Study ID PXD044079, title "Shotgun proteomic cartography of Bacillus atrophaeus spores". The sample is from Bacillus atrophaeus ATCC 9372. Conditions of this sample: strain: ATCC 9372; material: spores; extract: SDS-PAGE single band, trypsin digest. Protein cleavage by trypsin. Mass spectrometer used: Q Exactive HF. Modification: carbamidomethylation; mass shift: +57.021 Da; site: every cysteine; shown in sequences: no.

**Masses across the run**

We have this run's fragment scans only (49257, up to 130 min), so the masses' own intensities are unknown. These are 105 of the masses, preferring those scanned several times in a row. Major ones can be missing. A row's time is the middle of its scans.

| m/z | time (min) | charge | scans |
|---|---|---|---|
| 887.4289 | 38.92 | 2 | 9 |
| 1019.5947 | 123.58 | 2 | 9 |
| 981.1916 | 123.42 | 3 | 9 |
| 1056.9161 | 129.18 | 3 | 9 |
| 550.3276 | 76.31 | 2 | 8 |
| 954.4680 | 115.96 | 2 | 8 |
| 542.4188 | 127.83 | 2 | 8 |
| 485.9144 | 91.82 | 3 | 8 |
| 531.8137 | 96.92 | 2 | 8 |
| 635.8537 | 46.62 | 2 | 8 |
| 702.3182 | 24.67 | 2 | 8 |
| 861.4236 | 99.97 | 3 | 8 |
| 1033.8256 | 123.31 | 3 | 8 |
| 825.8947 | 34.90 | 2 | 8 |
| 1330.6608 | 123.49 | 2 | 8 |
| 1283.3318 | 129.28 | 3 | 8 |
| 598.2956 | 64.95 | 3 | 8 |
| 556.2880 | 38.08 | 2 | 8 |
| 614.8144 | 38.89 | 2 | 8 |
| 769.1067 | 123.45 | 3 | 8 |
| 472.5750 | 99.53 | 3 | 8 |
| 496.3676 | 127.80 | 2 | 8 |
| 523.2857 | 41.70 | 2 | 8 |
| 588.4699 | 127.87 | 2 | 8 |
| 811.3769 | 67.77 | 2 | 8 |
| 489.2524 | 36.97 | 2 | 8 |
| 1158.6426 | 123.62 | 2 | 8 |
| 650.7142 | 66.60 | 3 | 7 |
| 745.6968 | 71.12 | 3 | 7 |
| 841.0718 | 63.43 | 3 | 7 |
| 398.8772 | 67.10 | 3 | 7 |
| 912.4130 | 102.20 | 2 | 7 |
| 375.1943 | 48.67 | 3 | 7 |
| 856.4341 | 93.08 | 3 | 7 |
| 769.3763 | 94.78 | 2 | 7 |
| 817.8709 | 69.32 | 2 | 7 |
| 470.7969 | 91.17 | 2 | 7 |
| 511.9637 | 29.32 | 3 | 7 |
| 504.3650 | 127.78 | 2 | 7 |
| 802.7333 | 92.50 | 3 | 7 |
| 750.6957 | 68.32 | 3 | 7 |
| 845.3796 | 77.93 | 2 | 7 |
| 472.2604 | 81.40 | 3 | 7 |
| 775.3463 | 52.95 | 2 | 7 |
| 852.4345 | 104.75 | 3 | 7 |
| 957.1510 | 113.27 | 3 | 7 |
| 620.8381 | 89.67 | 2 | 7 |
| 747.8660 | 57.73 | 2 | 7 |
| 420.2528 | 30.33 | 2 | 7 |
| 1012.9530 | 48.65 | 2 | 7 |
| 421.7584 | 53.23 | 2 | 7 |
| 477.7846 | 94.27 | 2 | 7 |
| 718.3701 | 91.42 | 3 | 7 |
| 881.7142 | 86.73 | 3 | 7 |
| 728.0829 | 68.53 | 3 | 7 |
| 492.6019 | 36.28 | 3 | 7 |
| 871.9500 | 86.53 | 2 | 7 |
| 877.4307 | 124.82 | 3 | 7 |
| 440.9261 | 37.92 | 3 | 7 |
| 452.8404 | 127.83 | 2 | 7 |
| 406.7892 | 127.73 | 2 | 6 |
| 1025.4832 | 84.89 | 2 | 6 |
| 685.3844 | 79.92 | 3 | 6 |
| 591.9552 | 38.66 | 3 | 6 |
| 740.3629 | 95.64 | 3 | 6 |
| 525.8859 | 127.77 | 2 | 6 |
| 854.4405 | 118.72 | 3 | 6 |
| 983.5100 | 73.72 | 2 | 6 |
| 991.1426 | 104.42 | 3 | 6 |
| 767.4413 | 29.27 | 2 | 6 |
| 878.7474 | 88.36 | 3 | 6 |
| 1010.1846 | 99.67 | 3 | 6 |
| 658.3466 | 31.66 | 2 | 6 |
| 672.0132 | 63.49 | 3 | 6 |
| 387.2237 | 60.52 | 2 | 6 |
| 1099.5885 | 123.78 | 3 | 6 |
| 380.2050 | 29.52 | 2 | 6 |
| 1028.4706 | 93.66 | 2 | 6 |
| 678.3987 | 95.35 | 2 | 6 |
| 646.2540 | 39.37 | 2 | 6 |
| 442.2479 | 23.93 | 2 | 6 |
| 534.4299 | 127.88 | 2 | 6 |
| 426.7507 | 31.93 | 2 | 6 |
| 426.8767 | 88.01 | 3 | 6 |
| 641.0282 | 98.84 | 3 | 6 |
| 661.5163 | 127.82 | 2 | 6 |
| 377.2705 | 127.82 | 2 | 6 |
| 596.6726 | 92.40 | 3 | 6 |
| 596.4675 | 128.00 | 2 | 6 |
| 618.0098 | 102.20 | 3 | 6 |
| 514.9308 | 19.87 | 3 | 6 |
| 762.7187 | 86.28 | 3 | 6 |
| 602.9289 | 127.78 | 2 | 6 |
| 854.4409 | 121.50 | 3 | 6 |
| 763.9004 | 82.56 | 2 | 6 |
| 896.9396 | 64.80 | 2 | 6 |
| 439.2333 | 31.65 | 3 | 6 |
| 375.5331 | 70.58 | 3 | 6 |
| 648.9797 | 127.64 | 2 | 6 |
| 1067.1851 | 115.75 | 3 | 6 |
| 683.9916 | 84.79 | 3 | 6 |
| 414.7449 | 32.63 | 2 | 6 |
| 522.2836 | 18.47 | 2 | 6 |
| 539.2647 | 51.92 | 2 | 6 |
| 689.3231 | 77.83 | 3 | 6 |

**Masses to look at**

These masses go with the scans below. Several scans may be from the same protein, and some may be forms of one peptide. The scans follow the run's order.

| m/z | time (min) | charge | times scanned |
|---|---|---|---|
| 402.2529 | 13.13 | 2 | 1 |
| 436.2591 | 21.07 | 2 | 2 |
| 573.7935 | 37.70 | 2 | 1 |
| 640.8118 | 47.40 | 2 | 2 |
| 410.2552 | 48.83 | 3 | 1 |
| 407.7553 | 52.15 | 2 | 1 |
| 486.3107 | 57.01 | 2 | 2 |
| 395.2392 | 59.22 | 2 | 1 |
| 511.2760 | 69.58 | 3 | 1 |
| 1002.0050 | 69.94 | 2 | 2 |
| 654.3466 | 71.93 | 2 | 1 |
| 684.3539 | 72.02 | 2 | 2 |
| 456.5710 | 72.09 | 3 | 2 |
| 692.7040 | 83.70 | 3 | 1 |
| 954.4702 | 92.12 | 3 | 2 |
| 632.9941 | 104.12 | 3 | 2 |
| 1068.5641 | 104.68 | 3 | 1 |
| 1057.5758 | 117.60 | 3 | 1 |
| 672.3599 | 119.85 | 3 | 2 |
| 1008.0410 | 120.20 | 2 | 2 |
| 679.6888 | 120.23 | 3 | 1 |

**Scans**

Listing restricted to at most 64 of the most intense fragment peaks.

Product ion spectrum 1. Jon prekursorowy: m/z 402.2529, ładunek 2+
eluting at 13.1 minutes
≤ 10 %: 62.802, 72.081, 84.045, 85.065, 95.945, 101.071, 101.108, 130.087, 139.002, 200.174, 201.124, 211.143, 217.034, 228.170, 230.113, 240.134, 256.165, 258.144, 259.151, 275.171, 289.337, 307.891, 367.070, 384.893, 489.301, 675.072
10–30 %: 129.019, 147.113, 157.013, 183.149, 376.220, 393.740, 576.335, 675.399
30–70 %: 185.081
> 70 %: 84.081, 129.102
Ions assigned:
y_1 +K	147.113
y_2 +Q	275.171
y_3 +T	376.220
y_4 +L	489.301
y_5 +S	576.335
y_6 +V	675.399
b_2 +KV	228.170
y_1-H2O	129.102
y_1-NH3	130.087
y_2-NH3	258.144
b_2-NH3	211.143
b_5-H2O^2+	256.165
a_1	101.108
a_2	200.174
parent-NH3^2+	393.740
immonium V	72.081
immonium Q-NH3	84.045
immonium K-NH3	84.081
immonium Q	101.071
Candidate: KVSLTQK
ID confidence: 0.99
Source protein: ABC transporter domain-containing protein (BATR1942_20275, A0ABM5M4A2)

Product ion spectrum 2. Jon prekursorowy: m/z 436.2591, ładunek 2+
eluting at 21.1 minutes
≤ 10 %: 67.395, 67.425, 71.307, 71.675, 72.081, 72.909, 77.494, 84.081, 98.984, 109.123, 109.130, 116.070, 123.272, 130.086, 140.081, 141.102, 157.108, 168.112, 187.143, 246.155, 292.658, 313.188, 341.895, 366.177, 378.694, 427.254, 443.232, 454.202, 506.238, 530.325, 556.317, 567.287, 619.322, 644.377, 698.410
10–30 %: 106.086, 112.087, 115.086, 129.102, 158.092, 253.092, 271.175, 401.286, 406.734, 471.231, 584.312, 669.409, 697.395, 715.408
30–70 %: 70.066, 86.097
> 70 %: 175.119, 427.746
Ions assigned:
y_1 +R	175.119
y_3 +LL	401.286
y_4 +E	530.325
y_5 +N	644.377
y_6 +A	715.408
b_4	471.231
b_5 +L	584.312
b_5^2+	292.658
b_6 +L	697.395
y_1-H2O	157.108
y_1-NH3	158.092
y_2-NH3	271.175
b_4-NH3	454.202
b_5-NH3	567.287
a_4	443.232
a_5	556.317
parent-H2O^2+	427.254
parent-NH3^2+	427.746
immonium L/I	86.097
immonium R-NH3	112.087
Candidate: RANELLR
ID confidence: 0.99
Source protein: ABC transporter domain-containing protein (BATR1942_20275, A0ABM5M4A2)

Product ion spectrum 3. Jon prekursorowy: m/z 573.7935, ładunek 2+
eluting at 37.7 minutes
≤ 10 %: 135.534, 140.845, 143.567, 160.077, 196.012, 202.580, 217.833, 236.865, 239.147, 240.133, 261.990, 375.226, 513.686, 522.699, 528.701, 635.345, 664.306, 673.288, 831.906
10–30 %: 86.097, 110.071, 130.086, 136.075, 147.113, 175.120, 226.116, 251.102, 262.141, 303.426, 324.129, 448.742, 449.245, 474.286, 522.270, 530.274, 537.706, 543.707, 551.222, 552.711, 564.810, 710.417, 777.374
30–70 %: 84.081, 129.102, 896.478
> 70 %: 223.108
Ions assigned:
y_1 +K	147.113
y_2 +D	262.141
y_3 +L	375.226
y_4 +V	474.286
y_6 +HV	710.417
y_8 +GE	896.478
y_8^2+	448.742
y_9^2+ +Y	530.274
b_2 +SY	251.102
b_6	673.288
y_1-H2O	129.102
y_1-NH3	130.086
a_2	223.108
int(GEH)	324.129
immonium K-NH3	84.081
immonium L/I	86.097
immonium H	110.071
immonium Y	136.075
Candidate: SYGEHVVLDK
ID confidence: 0.99
Source protein: ABC transporter domain-containing protein (BATR1942_20275, A0ABM5M4A2)

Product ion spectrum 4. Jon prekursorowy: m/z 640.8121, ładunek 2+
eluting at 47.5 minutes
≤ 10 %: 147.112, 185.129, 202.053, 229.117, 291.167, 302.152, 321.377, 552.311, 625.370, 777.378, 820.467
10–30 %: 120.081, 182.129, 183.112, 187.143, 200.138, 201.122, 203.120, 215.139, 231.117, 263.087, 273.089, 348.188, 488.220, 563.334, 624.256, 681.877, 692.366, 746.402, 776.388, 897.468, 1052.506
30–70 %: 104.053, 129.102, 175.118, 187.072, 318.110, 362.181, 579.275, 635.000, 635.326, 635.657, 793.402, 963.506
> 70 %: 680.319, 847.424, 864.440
Ions assigned:
y_1 +K	147.112
y_3 +SG	291.167
y_4 +G	348.188
y_7 +GSS	579.275
y_8 +T	680.319
y_9 +I	793.402
y_10 +A	864.440
y_11 +V	963.506
b_2 +GE	187.072
b_3 +M	318.110
b_5 +VA	488.220
y_1-H2O	129.102
y_9-NH3	776.388
y_10-NH3	847.424
int(AI)	185.129
int(IT-CO)	187.143
int(MV-CO)	203.120
int(IT)	215.139
int(MV)	231.117
int(MVA)	302.152
immonium M	104.053
Candidate: GEMVAITGSSGSGK
ID confidence: 0.99
Source protein: ABC transporter domain-containing protein (BATR1942_20275, A0ABM5M4A2)

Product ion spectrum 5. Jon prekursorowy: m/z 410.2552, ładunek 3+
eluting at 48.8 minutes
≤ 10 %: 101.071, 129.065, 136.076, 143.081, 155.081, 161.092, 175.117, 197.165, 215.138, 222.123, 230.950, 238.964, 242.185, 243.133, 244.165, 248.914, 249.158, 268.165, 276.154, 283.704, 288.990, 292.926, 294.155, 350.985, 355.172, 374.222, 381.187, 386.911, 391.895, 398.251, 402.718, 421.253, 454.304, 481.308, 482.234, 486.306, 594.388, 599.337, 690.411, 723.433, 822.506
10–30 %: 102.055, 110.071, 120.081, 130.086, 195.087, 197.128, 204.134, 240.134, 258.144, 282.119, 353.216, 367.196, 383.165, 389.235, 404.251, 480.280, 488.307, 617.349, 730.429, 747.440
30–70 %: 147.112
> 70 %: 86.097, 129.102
Ions assigned:
y_1 +K	147.112
y_2 +E	276.154
y_3 +L	389.235
y_4 +V	488.307
y_5 +E	617.349
y_6 +I	730.429
y_8^2+ +LK	486.306
b_2 +EK	258.144
y_1-H2O	129.102
y_1-NH3	130.086
y_5-H2O	599.337
y_7-NH3^2+	421.253
b_2-H2O	240.134
b_3-H2O	353.216
b_4-H2O	481.308
b_5-H2O	594.388
b_6-H2O	723.433
b_7-H2O	822.506
a_1	102.055
parent-H2O^3+	404.251
int(IE-CO)	215.138
int(KL)	242.185
int(IE)	243.133
immonium L/I	86.097
Candidate: EKLKIEVLEK
ID confidence: 0.99
Source protein: ABC transporter domain-containing protein (BATR1942_20275, A0ABM5M4A2)
Probably mixed in: TSGHVPGIIYGK (3+, m/z 410.23): y_2 204.134, y_3 367.196, b_4 383.165, y_4 480.280, b_5 482.234, y_7 747.440

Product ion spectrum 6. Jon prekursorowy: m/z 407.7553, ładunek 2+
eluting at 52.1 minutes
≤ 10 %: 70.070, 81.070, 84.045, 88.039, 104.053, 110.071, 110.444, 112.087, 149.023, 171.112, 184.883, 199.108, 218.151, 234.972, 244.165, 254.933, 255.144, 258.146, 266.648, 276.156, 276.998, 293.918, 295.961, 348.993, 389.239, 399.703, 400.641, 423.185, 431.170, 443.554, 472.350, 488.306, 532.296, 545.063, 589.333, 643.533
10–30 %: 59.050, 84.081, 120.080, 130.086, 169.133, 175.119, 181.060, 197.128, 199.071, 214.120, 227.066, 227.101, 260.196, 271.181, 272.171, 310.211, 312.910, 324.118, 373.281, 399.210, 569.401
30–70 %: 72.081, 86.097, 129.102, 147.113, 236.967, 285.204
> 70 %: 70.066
Ions assigned:
y_1 +K	147.113
y_2 +E	276.156
y_3 +I	389.239
y_4 +V	488.306
b_2 +VN	214.120
y_1-H2O	129.102
y_1-NH3	130.086
y_2-H2O	258.146
immonium V	72.081
immonium E-H2O	84.045
immonium K-NH3	84.081
immonium L/I	86.097
Candidate: VNIVIEK
ID confidence: 0.95
Source protein: ABC transporter domain-containing protein (BATR1942_20275, A0ABM5M4A2)

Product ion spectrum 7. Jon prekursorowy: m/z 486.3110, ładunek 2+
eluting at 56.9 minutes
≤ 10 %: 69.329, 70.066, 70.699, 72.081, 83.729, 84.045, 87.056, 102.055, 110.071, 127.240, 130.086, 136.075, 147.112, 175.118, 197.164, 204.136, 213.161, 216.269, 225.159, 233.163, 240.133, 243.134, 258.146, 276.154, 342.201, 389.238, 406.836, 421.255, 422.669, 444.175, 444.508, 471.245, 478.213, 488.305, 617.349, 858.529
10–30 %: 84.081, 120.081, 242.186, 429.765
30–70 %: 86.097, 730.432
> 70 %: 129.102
Relative to scan 5, this peptide measures about 257.14 Da lighter. Shared peaks include that scan's y_1, y_2, y_3, y_4, y_5 and y_6.
Ions assigned:
y_1 +K	147.112
y_2 +E	276.154
y_3 +L	389.238
y_4 +V	488.305
y_5 +E	617.349
y_6 +I	730.432
y_7 +K	858.529
y_7^2+	429.765
b_2 +LK	242.186
y_1-H2O	129.102
y_1-NH3	130.086
y_2-H2O	258.146
y_7-NH3^2+	421.255
b_2-NH3	225.159
int(VL)	213.161
int(IE)	243.134
int(IEV)	342.201
int(EVLE)	471.245
immonium V	72.081
immonium E-H2O	84.045
immonium K-NH3	84.081
immonium L/I	86.097
immonium E	102.055
Candidate: LKIEVLEK
ID confidence: 0.99
Source protein: ABC transporter domain-containing protein (BATR1942_20275, A0ABM5M4A2)

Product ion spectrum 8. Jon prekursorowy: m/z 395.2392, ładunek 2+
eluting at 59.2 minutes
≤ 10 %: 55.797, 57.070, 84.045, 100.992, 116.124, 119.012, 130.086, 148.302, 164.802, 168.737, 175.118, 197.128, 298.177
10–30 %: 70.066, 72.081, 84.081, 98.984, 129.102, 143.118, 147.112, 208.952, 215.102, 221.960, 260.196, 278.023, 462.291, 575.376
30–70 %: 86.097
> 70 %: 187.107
Ions assigned:
y_1 +K	147.112
y_2 +L	260.196
y_4 +TT	462.291
y_5 +I	575.376
b_2 +DV	215.102
y_1-H2O	129.102
y_1-NH3	130.086
a_2	187.107
immonium V	72.081
immonium K-NH3	84.081
immonium L/I	86.097
Candidate: DVITTLK
ID confidence: 0.99
Source protein: Exodeoxyribonuclease 7 large subunit (xseA, A0ABM5LYT0)

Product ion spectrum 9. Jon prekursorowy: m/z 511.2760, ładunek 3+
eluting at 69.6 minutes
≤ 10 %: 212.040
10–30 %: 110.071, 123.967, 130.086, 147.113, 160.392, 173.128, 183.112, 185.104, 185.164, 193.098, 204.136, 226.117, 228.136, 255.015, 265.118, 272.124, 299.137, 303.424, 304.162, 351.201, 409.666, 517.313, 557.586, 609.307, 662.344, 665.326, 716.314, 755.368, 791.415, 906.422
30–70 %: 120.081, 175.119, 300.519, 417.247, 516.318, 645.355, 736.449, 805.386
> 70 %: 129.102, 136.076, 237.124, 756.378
Ions assigned:
y_1 +R	175.119
y_2 +E	304.162
y_3 +L	417.247
y_4 +V	516.318
y_5 +E	645.355
y_6 +C	805.386
y_7 +T	906.422
int(DGV)	272.124
Candidate: LKDGVLTCEVLER
ID confidence: 0.99
Source protein: Exodeoxyribonuclease 7 large subunit (xseA, A0ABM5LYT0)

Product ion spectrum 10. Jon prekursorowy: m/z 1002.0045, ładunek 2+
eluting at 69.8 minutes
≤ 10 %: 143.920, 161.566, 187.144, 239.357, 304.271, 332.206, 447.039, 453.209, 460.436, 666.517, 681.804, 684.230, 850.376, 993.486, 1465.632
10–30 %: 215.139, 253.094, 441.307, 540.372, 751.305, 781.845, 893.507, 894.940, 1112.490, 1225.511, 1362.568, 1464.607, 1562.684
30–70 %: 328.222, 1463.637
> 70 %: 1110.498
Ions assigned:
y_6	751.305
y_7 +V	850.376
y_9 +PY	1110.498
y_10 +D	1225.511
y_11 +H	1362.568
y_11^2+	681.804
y_12 +T	1463.637
y_13 +V	1562.684
y_13^2+	781.845
y_15^2+ +II	894.940
b_2 +TI	215.139
b_3 +I	328.222
b_4 +I	441.307
b_5 +V	540.372
b_8 +THD	893.507
a_2	187.144
parent-NH3^2+	993.486
int(HD)	253.094
int(VTHD)	453.209
Candidate: TIIIVTHDPYVSNQCSR
ID confidence: 0.99
Source protein: ABC transporter domain-containing protein (BATR1942_20275, A0ABM5M4A2)

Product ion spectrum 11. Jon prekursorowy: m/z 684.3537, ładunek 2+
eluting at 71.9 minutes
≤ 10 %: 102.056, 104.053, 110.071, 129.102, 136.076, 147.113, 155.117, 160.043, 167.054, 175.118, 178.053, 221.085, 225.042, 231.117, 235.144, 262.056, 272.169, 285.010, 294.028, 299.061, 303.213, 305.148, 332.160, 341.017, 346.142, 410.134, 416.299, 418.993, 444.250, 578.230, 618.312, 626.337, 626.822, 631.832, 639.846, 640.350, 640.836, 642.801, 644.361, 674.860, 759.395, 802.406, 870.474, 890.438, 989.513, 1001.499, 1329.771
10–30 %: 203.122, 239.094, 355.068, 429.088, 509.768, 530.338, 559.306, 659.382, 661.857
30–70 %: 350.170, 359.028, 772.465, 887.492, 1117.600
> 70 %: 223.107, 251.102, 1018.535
Ions assigned:
y_1 +K	147.113
y_2 +R	303.213
y_3 +I	416.299
y_4 +N	530.338
y_5 +E	659.382
y_6 +L	772.465
y_7 +D	887.492
y_7^2+	444.250
y_8 +M	1018.535
y_8^2+	509.768
y_9 +V	1117.600
y_9^2+	559.306
y_10^2+ +Y	640.836
b_2 +SY	251.102
b_3 +V	350.170
y_1-H2O	129.102
y_8-NH3	1001.499
y_10-H2O^2+	631.832
b_3-H2O	332.160
b_5-H2O	578.230
a_2	223.107
int(VM-CO)	203.122
int(VM)	231.117
int(VMD)	346.142
immonium E	102.056
immonium M	104.053
immonium Y	136.076
Candidate: SYVMDLENIRK
ID confidence: 0.99
Source protein: ABC transporter domain-containing protein (BATR1942_20275, A0ABM5M4A2)

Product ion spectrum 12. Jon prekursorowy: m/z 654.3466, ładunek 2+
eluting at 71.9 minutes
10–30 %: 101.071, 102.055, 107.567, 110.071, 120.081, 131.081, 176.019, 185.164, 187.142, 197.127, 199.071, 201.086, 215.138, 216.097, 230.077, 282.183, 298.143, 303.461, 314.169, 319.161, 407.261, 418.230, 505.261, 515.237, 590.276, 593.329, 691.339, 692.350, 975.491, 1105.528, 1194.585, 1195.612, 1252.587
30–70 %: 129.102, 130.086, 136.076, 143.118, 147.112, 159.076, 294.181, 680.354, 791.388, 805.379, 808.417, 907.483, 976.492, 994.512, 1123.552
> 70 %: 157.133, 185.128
Ions assigned:
y_1 +K	147.112
y_2 +F	294.181
y_3 +I	407.261
y_5 +GE	593.329
y_6 +S	680.354
y_7 +Q	808.417
y_8 +V	907.483
y_9 +S	994.512
y_10 +E	1123.552
y_11 +A	1194.585
b_2 +LA	185.128
b_3 +E	314.169
y_1-H2O	129.102
y_1-NH3	130.086
y_7-NH3	791.388
y_9-H2O	976.492
y_10-H2O	1105.528
a_2	157.133
int(AE)	201.086
int(QS)	216.097
immonium Q	101.071
immonium E	102.055
immonium F	120.081
Candidate: LAESVQSGEIFK
ID confidence: 0.99
Source protein: HTH-type transcriptional regulator (BATR1942_13350, A0ABM5M0A2)

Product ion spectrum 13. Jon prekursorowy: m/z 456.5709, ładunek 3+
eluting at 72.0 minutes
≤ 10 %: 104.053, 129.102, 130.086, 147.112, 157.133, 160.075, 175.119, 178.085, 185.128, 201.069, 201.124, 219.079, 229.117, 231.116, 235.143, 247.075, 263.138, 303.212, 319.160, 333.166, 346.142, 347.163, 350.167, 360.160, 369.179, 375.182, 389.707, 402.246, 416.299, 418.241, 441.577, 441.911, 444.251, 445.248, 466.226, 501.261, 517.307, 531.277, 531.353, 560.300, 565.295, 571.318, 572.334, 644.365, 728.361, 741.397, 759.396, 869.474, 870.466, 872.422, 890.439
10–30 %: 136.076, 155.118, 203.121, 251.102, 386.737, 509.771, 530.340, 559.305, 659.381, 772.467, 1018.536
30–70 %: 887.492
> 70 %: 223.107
The same neutral mass as scan 11, at another charge and at about the same time. Recurring here: that scan's y_4, y_5, y_6, y_7, y_7^2+, y_8, y_8^2+ and y_9^2+.
Ions assigned:
y_1 +K	147.112
y_2 +R	303.212
y_3 +I	416.299
y_4 +N	530.340
y_5 +E	659.381
y_6 +L	772.467
y_6^2+	386.737
y_7 +D	887.492
y_7^2+	444.251
y_8 +M	1018.536
y_8^2+	509.771
y_9^2+ +V	559.305
b_2 +SY	251.102
b_3 +V	350.167
y_1-H2O	129.102
y_1-NH3	130.086
y_7-H2O	869.474
y_7-NH3	870.466
y_8-NH3^2+	501.261
a_2	223.107
int(DL-CO)	201.124
int(VM-CO)	203.121
int(MD-CO)	219.079
int(DL)	229.117
int(VM)	231.116
int(YV-CO)	235.143
int(MD)	247.075
int(YV)	263.138
int(VMD)	346.142
int(MDL)	360.160
immonium M	104.053
immonium Y	136.076
Candidate: SYVMDLENIRK
ID confidence: 0.99
Source protein: ABC transporter domain-containing protein (BATR1942_20275, A0ABM5M4A2)

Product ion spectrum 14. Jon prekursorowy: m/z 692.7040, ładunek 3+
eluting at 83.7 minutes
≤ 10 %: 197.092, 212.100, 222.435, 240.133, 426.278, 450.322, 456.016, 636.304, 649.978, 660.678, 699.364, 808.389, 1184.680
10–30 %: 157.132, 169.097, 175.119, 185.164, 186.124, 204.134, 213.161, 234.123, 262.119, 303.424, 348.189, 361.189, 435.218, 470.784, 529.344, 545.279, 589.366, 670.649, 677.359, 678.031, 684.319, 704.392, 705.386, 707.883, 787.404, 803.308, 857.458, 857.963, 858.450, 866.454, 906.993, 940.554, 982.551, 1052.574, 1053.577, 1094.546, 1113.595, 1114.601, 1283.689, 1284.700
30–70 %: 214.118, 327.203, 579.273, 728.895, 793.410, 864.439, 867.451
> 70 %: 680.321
Relative to scan 4, this peptide measures about 795.48 Da heavier. The peaks in common include scan 4's y_4, y_7, y_8, y_9 and y_10. Shifted by that mass: scan 4's b_2 to 982.551 (b_9 here), b_3 to 1113.595 (b_10 here), b_5 to 1283.689 (b_12 here).
Ions assigned:
y_2 +GK	204.134
y_4 +GS	348.189
y_5 +S	435.218
y_7 +GS	579.273
y_8 +T	680.321
y_9 +I	793.410
y_10 +A	864.439
y_12 +MV	1094.546
b_2 +VN	214.118
b_3 +I	327.203
b_4 +V	426.278
b_9	982.551
b_10 +M	1113.595
b_12 +VA	1283.689
y_18-H2O^2+	866.454
b_2-NH3	197.092
a_2	186.124
int(IV-CO)	185.164
int(IV)	213.161
b_10 isotope	1114.601
b_12 isotope	1284.700
Candidate: VNIVIEKGEMVAITGSSGSGK
ID confidence: 0.99
Source protein: ABC transporter domain-containing protein (BATR1942_20275, A0ABM5M4A2)

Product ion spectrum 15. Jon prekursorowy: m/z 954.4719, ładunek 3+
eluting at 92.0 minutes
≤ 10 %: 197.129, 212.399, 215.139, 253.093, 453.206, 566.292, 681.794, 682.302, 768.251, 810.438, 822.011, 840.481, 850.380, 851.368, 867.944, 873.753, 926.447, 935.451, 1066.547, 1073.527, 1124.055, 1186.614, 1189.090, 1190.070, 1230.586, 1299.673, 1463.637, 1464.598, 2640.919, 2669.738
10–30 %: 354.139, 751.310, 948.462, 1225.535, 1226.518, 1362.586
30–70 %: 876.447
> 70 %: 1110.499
Compared with scan 10, the neutral mass is about 858.40 Da heavier. The peaks in common include scan 10's y_6, y_7, y_9, y_10, y_11, y_11^2+ and y_12. Moved by the same mass: that scan's b_2 to 1073.527 (b_9 here), b_3 to 1186.614 (b_10 here).
Ions assigned:
y_6	751.310
y_7 +V	850.380
y_9 +PY	1110.499
y_10 +D	1225.535
y_11 +H	1362.586
y_11^2+	681.794
y_12 +T	1463.637
y_20^2+	1189.090
y_22^3+ +NQ	873.753
b_9	1073.527
b_10 +I	1186.614
b_11 +I	1299.673
b_15^2+	876.447
b_14-NH3^2+	810.438
b_15-NH3^2+	867.944
a_2	215.139
parent-H2O^3+	948.462
int(HD)	253.093
int(THD)	354.139
int(VTHD)	453.206
y_11^2+ isotope	682.302
Candidate: ELNQMDKTIIIVTHDPYVSNQCSR
ID confidence: 0.90
Source protein: ABC transporter domain-containing protein (BATR1942_20275, A0ABM5M4A2)

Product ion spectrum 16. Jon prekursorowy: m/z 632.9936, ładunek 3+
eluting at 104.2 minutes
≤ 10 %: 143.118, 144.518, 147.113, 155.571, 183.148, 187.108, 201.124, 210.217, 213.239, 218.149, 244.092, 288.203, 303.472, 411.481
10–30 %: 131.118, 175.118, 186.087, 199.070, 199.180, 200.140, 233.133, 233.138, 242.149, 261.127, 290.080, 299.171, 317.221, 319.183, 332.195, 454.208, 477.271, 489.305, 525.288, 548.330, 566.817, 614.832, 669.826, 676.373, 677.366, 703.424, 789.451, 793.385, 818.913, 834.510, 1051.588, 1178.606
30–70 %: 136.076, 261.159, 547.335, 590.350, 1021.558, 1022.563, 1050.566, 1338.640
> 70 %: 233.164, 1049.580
Ions assigned:
y_1 +K	147.113
y_4 +PFR	547.335
y_5 +E	676.373
y_6 +L	789.451
y_8 +PY	1049.580
y_8^2+	525.288
y_9 +E	1178.606
y_10 +C	1338.640
y_10^2+	669.826
y_13^2+ +ANI	818.913
b_2 +FL	261.159
b_3 +A	332.195
a_2	233.164
int(AN)	186.087
int(CE)	290.080
int(LAN)	299.171
immonium Y	136.076
Candidate: FLANICEPYLEPFRK
ID confidence: 0.99
Source protein: YlmG (BATR1942_05495, A0ABM5LVY7)

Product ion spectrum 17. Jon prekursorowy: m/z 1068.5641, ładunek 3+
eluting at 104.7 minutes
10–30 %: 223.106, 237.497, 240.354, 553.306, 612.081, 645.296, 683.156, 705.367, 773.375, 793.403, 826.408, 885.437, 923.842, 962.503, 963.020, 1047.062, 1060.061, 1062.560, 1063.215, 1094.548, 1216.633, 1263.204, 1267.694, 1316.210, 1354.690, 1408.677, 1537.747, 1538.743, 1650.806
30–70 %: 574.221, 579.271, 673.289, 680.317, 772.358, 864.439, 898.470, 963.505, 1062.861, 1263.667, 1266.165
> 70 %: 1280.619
Relative to scan 14, this peptide measures about 1127.58 Da heavier. Shared peaks include that scan's y_7, y_8, y_9, y_10 and y_12.
Ions assigned:
y_7	579.271
y_8 +T	680.317
y_9 +I	793.403
y_10 +A	864.439
y_11 +V	963.505
y_12 +M	1094.548
y_14 +GE	1280.619
y_16 +EK	1537.747
y_17 +I	1650.806
y_24^2+	1216.633
y_25^2+ +V	1266.165
b_5	574.221
b_6 +V	673.289
b_7 +V	772.358
b_8 +L	885.437
b_16^2+	898.470
a_2	223.106
a_6	645.296
parent-H2O^3+	1062.560
parent-NH3^3+	1062.861
y_16 isotope	1538.743
Candidate: SYGEHVVLDKVNIVIEKGEMVAITGSSGSGK
ID confidence: 0.90
Source protein: ABC transporter domain-containing protein (BATR1942_20275, A0ABM5M4A2)

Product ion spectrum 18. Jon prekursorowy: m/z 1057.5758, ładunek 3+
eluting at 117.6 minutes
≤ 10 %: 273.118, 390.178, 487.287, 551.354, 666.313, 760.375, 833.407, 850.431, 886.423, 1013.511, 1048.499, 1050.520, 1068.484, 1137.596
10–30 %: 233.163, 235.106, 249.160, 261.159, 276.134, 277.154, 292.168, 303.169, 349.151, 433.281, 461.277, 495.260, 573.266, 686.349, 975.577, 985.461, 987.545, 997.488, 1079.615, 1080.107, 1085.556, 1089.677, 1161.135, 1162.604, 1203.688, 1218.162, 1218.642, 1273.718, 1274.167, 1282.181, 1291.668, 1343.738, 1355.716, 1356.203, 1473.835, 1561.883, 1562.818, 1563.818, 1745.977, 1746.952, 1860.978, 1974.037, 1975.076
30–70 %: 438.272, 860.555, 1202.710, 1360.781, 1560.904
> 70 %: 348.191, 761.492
Ions assigned:
y_3 +YKK	438.272
y_4 +I	551.354
y_6 +PL	761.492
y_7 +V	860.555
y_8 +D	975.577
y_10 +NL	1202.710
y_12 +SA	1360.781
y_14 +SI	1560.904
y_16 +NA	1745.977
y_17 +D	1860.978
y_18^2+ +I	987.545
y_20^2+ +AL	1079.615
y_21^2+ +Y	1161.135
y_22^2+ +N	1218.162
y_23^2+ +Q	1282.181
y_24^2+ +F	1355.716
b_3 +IAY	348.191
b_4 +L	461.277
b_7 +FQN	850.431
b_8 +Y	1013.511
y_12-NH3	1343.738
b_7-NH3	833.407
a_4	433.281
int(LF-CO)	233.163
int(AY)	235.106
int(YL-CO)	249.160
int(LF)	261.159
int(NAS)	273.118
int(FQ)	276.134
int(YL)	277.154
int(NYA)	349.151
int(FQN)	390.178
int(PLIY)	487.287
int(AYLF)	495.260
Candidate: IAYLFQNYALIDNASISANLDVPLIYKK
ID confidence: 0.98
Source protein: ABC transporter domain-containing protein (BATR1942_20275, A0ABM5M4A2)

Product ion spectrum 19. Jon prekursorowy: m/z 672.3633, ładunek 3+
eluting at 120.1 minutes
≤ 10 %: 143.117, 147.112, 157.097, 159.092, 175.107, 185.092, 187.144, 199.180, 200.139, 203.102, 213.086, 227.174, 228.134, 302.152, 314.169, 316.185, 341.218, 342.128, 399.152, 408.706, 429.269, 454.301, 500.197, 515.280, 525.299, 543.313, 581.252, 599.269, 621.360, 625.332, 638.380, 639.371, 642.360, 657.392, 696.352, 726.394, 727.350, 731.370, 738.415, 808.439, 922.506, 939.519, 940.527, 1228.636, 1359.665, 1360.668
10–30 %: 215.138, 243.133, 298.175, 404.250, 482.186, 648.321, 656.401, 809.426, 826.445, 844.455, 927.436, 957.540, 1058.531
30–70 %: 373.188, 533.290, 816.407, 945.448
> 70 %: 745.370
Ions assigned:
y_1 +K	147.112
y_4 +GTV	404.250
y_5 +E	533.290
y_6 +D	648.321
y_7 +P	745.370
y_7^2+	373.188
y_8 +A	816.407
y_8^2+	408.706
y_9 +E	945.448
y_10 +L	1058.531
y_12 +GI	1228.636
y_13 +M	1359.665
b_2 +TT	203.102
b_3 +I	316.185
b_4 +L	429.269
b_5 +N	543.313
b_6 +I	656.401
b_8 +MG	844.455
b_9 +I	957.540
y_5-H2O	515.280
y_9-H2O	927.436
b_2-H2O	185.092
b_3-H2O	298.175
b_5-H2O	525.299
b_6-H2O	638.380
b_6-NH3	639.371
b_8-H2O	826.445
a_2	175.107
int(TI-CO)	187.144
int(IL-CO)	199.180
int(LN-CO)	200.139
int(PD)	213.086
int(TI)	215.138
int(IL)	227.174
int(LN)	228.134
int(LE)	243.133
int(IMG)	302.152
int(LEA)	314.169
int(ILN)	341.218
int(PDE)	342.128
int(PDEG)	399.152
int(ILNI)	454.301
int(PDEGT)	500.197
int(PDEGTV)	599.269
y_13 isotope	1360.668
Candidate: TTILNIMGILEAPDEGTVK
ID confidence: 0.99
Source protein: ABC transporter domain-containing protein (BATR1942_20275, A0ABM5M4A2)

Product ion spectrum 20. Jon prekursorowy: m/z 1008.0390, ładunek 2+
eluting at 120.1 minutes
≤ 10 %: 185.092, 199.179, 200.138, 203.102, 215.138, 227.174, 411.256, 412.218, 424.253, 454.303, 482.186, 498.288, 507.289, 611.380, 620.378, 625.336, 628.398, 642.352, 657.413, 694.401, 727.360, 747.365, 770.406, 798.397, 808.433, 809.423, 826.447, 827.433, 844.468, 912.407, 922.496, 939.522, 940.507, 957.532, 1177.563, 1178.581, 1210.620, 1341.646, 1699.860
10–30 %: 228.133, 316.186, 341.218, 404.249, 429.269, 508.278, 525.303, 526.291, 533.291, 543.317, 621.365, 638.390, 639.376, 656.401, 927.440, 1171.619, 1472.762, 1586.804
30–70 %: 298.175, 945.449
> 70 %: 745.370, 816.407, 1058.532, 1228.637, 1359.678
The same neutral mass as scan 19, in a different charge state and at about the same time. Recurring here: that scan's y_4, y_5, y_7, y_8, y_9, y_10, y_12 and y_13.
Ions assigned:
y_4	404.249
y_5 +E	533.291
y_7 +PD	745.370
y_8 +A	816.407
y_9 +E	945.449
y_10 +L	1058.532
y_11 +I	1171.619
y_12 +G	1228.637
y_13 +M	1359.678
y_14 +I	1472.762
y_15 +N	1586.804
b_2 +TT	203.102
b_3 +I	316.186
b_4 +L	429.269
b_5 +N	543.317
b_6 +I	656.401
b_9 +MGI	957.532
y_7-H2O	727.360
y_8-H2O	798.397
y_9-H2O	927.440
y_12-H2O	1210.620
b_2-H2O	185.092
b_3-H2O	298.175
b_4-H2O	411.256
b_5-H2O	525.303
b_5-NH3	526.291
b_6-H2O	638.390
b_7-NH3	770.406
b_8-H2O	826.447
b_8-NH3	827.433
b_9-H2O	939.522
b_9-NH3	940.507
a_6	628.398
int(IL-CO)	199.179
int(LN-CO)	200.138
int(TI)	215.138
int(IL)	227.174
int(LN)	228.133
int(ILN)	341.218
int(ILNI)	454.303
Candidate: TTILNIMGILEAPDEGTVK
ID confidence: 0.99
Source protein: ABC transporter domain-containing protein (BATR1942_20275, A0ABM5M4A2)

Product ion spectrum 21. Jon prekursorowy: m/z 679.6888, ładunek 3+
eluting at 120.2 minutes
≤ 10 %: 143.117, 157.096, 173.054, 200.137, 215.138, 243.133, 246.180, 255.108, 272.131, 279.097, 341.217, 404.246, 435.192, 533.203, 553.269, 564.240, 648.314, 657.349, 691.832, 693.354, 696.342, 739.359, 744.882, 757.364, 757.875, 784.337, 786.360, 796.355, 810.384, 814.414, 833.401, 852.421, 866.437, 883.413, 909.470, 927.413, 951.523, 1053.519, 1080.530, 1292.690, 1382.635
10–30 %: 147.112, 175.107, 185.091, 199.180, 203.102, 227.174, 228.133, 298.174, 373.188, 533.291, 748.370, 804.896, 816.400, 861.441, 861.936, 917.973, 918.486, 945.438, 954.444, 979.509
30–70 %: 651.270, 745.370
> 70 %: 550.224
Ions assigned: no ion series assigned
Candidate: unknown

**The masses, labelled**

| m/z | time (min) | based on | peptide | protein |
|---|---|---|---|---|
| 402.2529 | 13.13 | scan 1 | KVSLTQK | ABC transporter domain-containing protein (A0ABM5M4A2) |
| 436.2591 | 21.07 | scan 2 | RANELLR | ABC transporter domain-containing protein (A0ABM5M4A2) |
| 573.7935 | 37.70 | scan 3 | SYGEHVVLDK | ABC transporter domain-containing protein (A0ABM5M4A2) |
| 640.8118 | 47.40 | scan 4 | GEMVAITGSSGSGK | ABC transporter domain-containing protein (A0ABM5M4A2) |
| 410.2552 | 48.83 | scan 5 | EKLKIEVLEK | ABC transporter domain-containing protein (A0ABM5M4A2) |
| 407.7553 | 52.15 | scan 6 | VNIVIEK | ABC transporter domain-containing protein (A0ABM5M4A2) |
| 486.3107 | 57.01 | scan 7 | LKIEVLEK | ABC transporter domain-containing protein (A0ABM5M4A2) |
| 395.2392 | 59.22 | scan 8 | DVITTLK | xseA |
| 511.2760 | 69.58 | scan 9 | LKDGVLTCEVLER | xseA |
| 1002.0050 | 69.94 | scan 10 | TIIIVTHDPYVSNQCSR | ABC transporter domain-containing protein (A0ABM5M4A2) |
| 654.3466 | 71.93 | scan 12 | LAESVQSGEIFK | HTH-type transcriptional regulator (A0ABM5M0A2) |
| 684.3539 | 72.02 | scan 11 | SYVMDLENIRK | ABC transporter domain-containing protein (A0ABM5M4A2) |
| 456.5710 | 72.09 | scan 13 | SYVMDLENIRK | ABC transporter domain-containing protein (A0ABM5M4A2) |
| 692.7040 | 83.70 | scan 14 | VNIVIEKGEMVAITGSSGSGK | ABC transporter domain-containing protein (A0ABM5M4A2) |
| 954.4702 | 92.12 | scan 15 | ELNQMDKTIIIVTHDPYVSNQCSR | ABC transporter domain-containing protein (A0ABM5M4A2) |
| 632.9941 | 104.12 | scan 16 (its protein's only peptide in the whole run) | FLANICEPYLEPFRK | YlmG (A0ABM5LVY7) (rests on one peptide) |
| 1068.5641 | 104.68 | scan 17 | SYGEHVVLDKVNIVIEKGEMVAITGSSGSGK | ABC transporter domain-containing protein (A0ABM5M4A2) |
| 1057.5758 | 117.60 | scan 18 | IAYLFQNYALIDNASISANLDVPLIYKK | ABC transporter domain-containing protein (A0ABM5M4A2) |
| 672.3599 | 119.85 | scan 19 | TTILNIMGILEAPDEGTVK | ABC transporter domain-containing protein (A0ABM5M4A2) |
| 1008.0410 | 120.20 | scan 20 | TTILNIMGILEAPDEGTVK | ABC transporter domain-containing protein (A0ABM5M4A2) |
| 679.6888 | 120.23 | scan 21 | unassigned | - |

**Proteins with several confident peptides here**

- Scans 1, 2, 3, 4, 5, 6, 7, 10, 11, 13, 14, 15, 17, 18, 19 and 20: 14 peptides of ABC transporter domain-containing protein (BATR1942_20275, A0ABM5M4A2). These scans cover residues 2-62, 75-81, 84-111, 118-127, 132-138 and 186-209 of its 214 residues.
- Scans 8 and 9: 2 peptides of Exodeoxyribonuclease 7 large subunit (xseA, A0ABM5LYT0). These scans cover residues 154-160 and 431-443 of its 448 residues.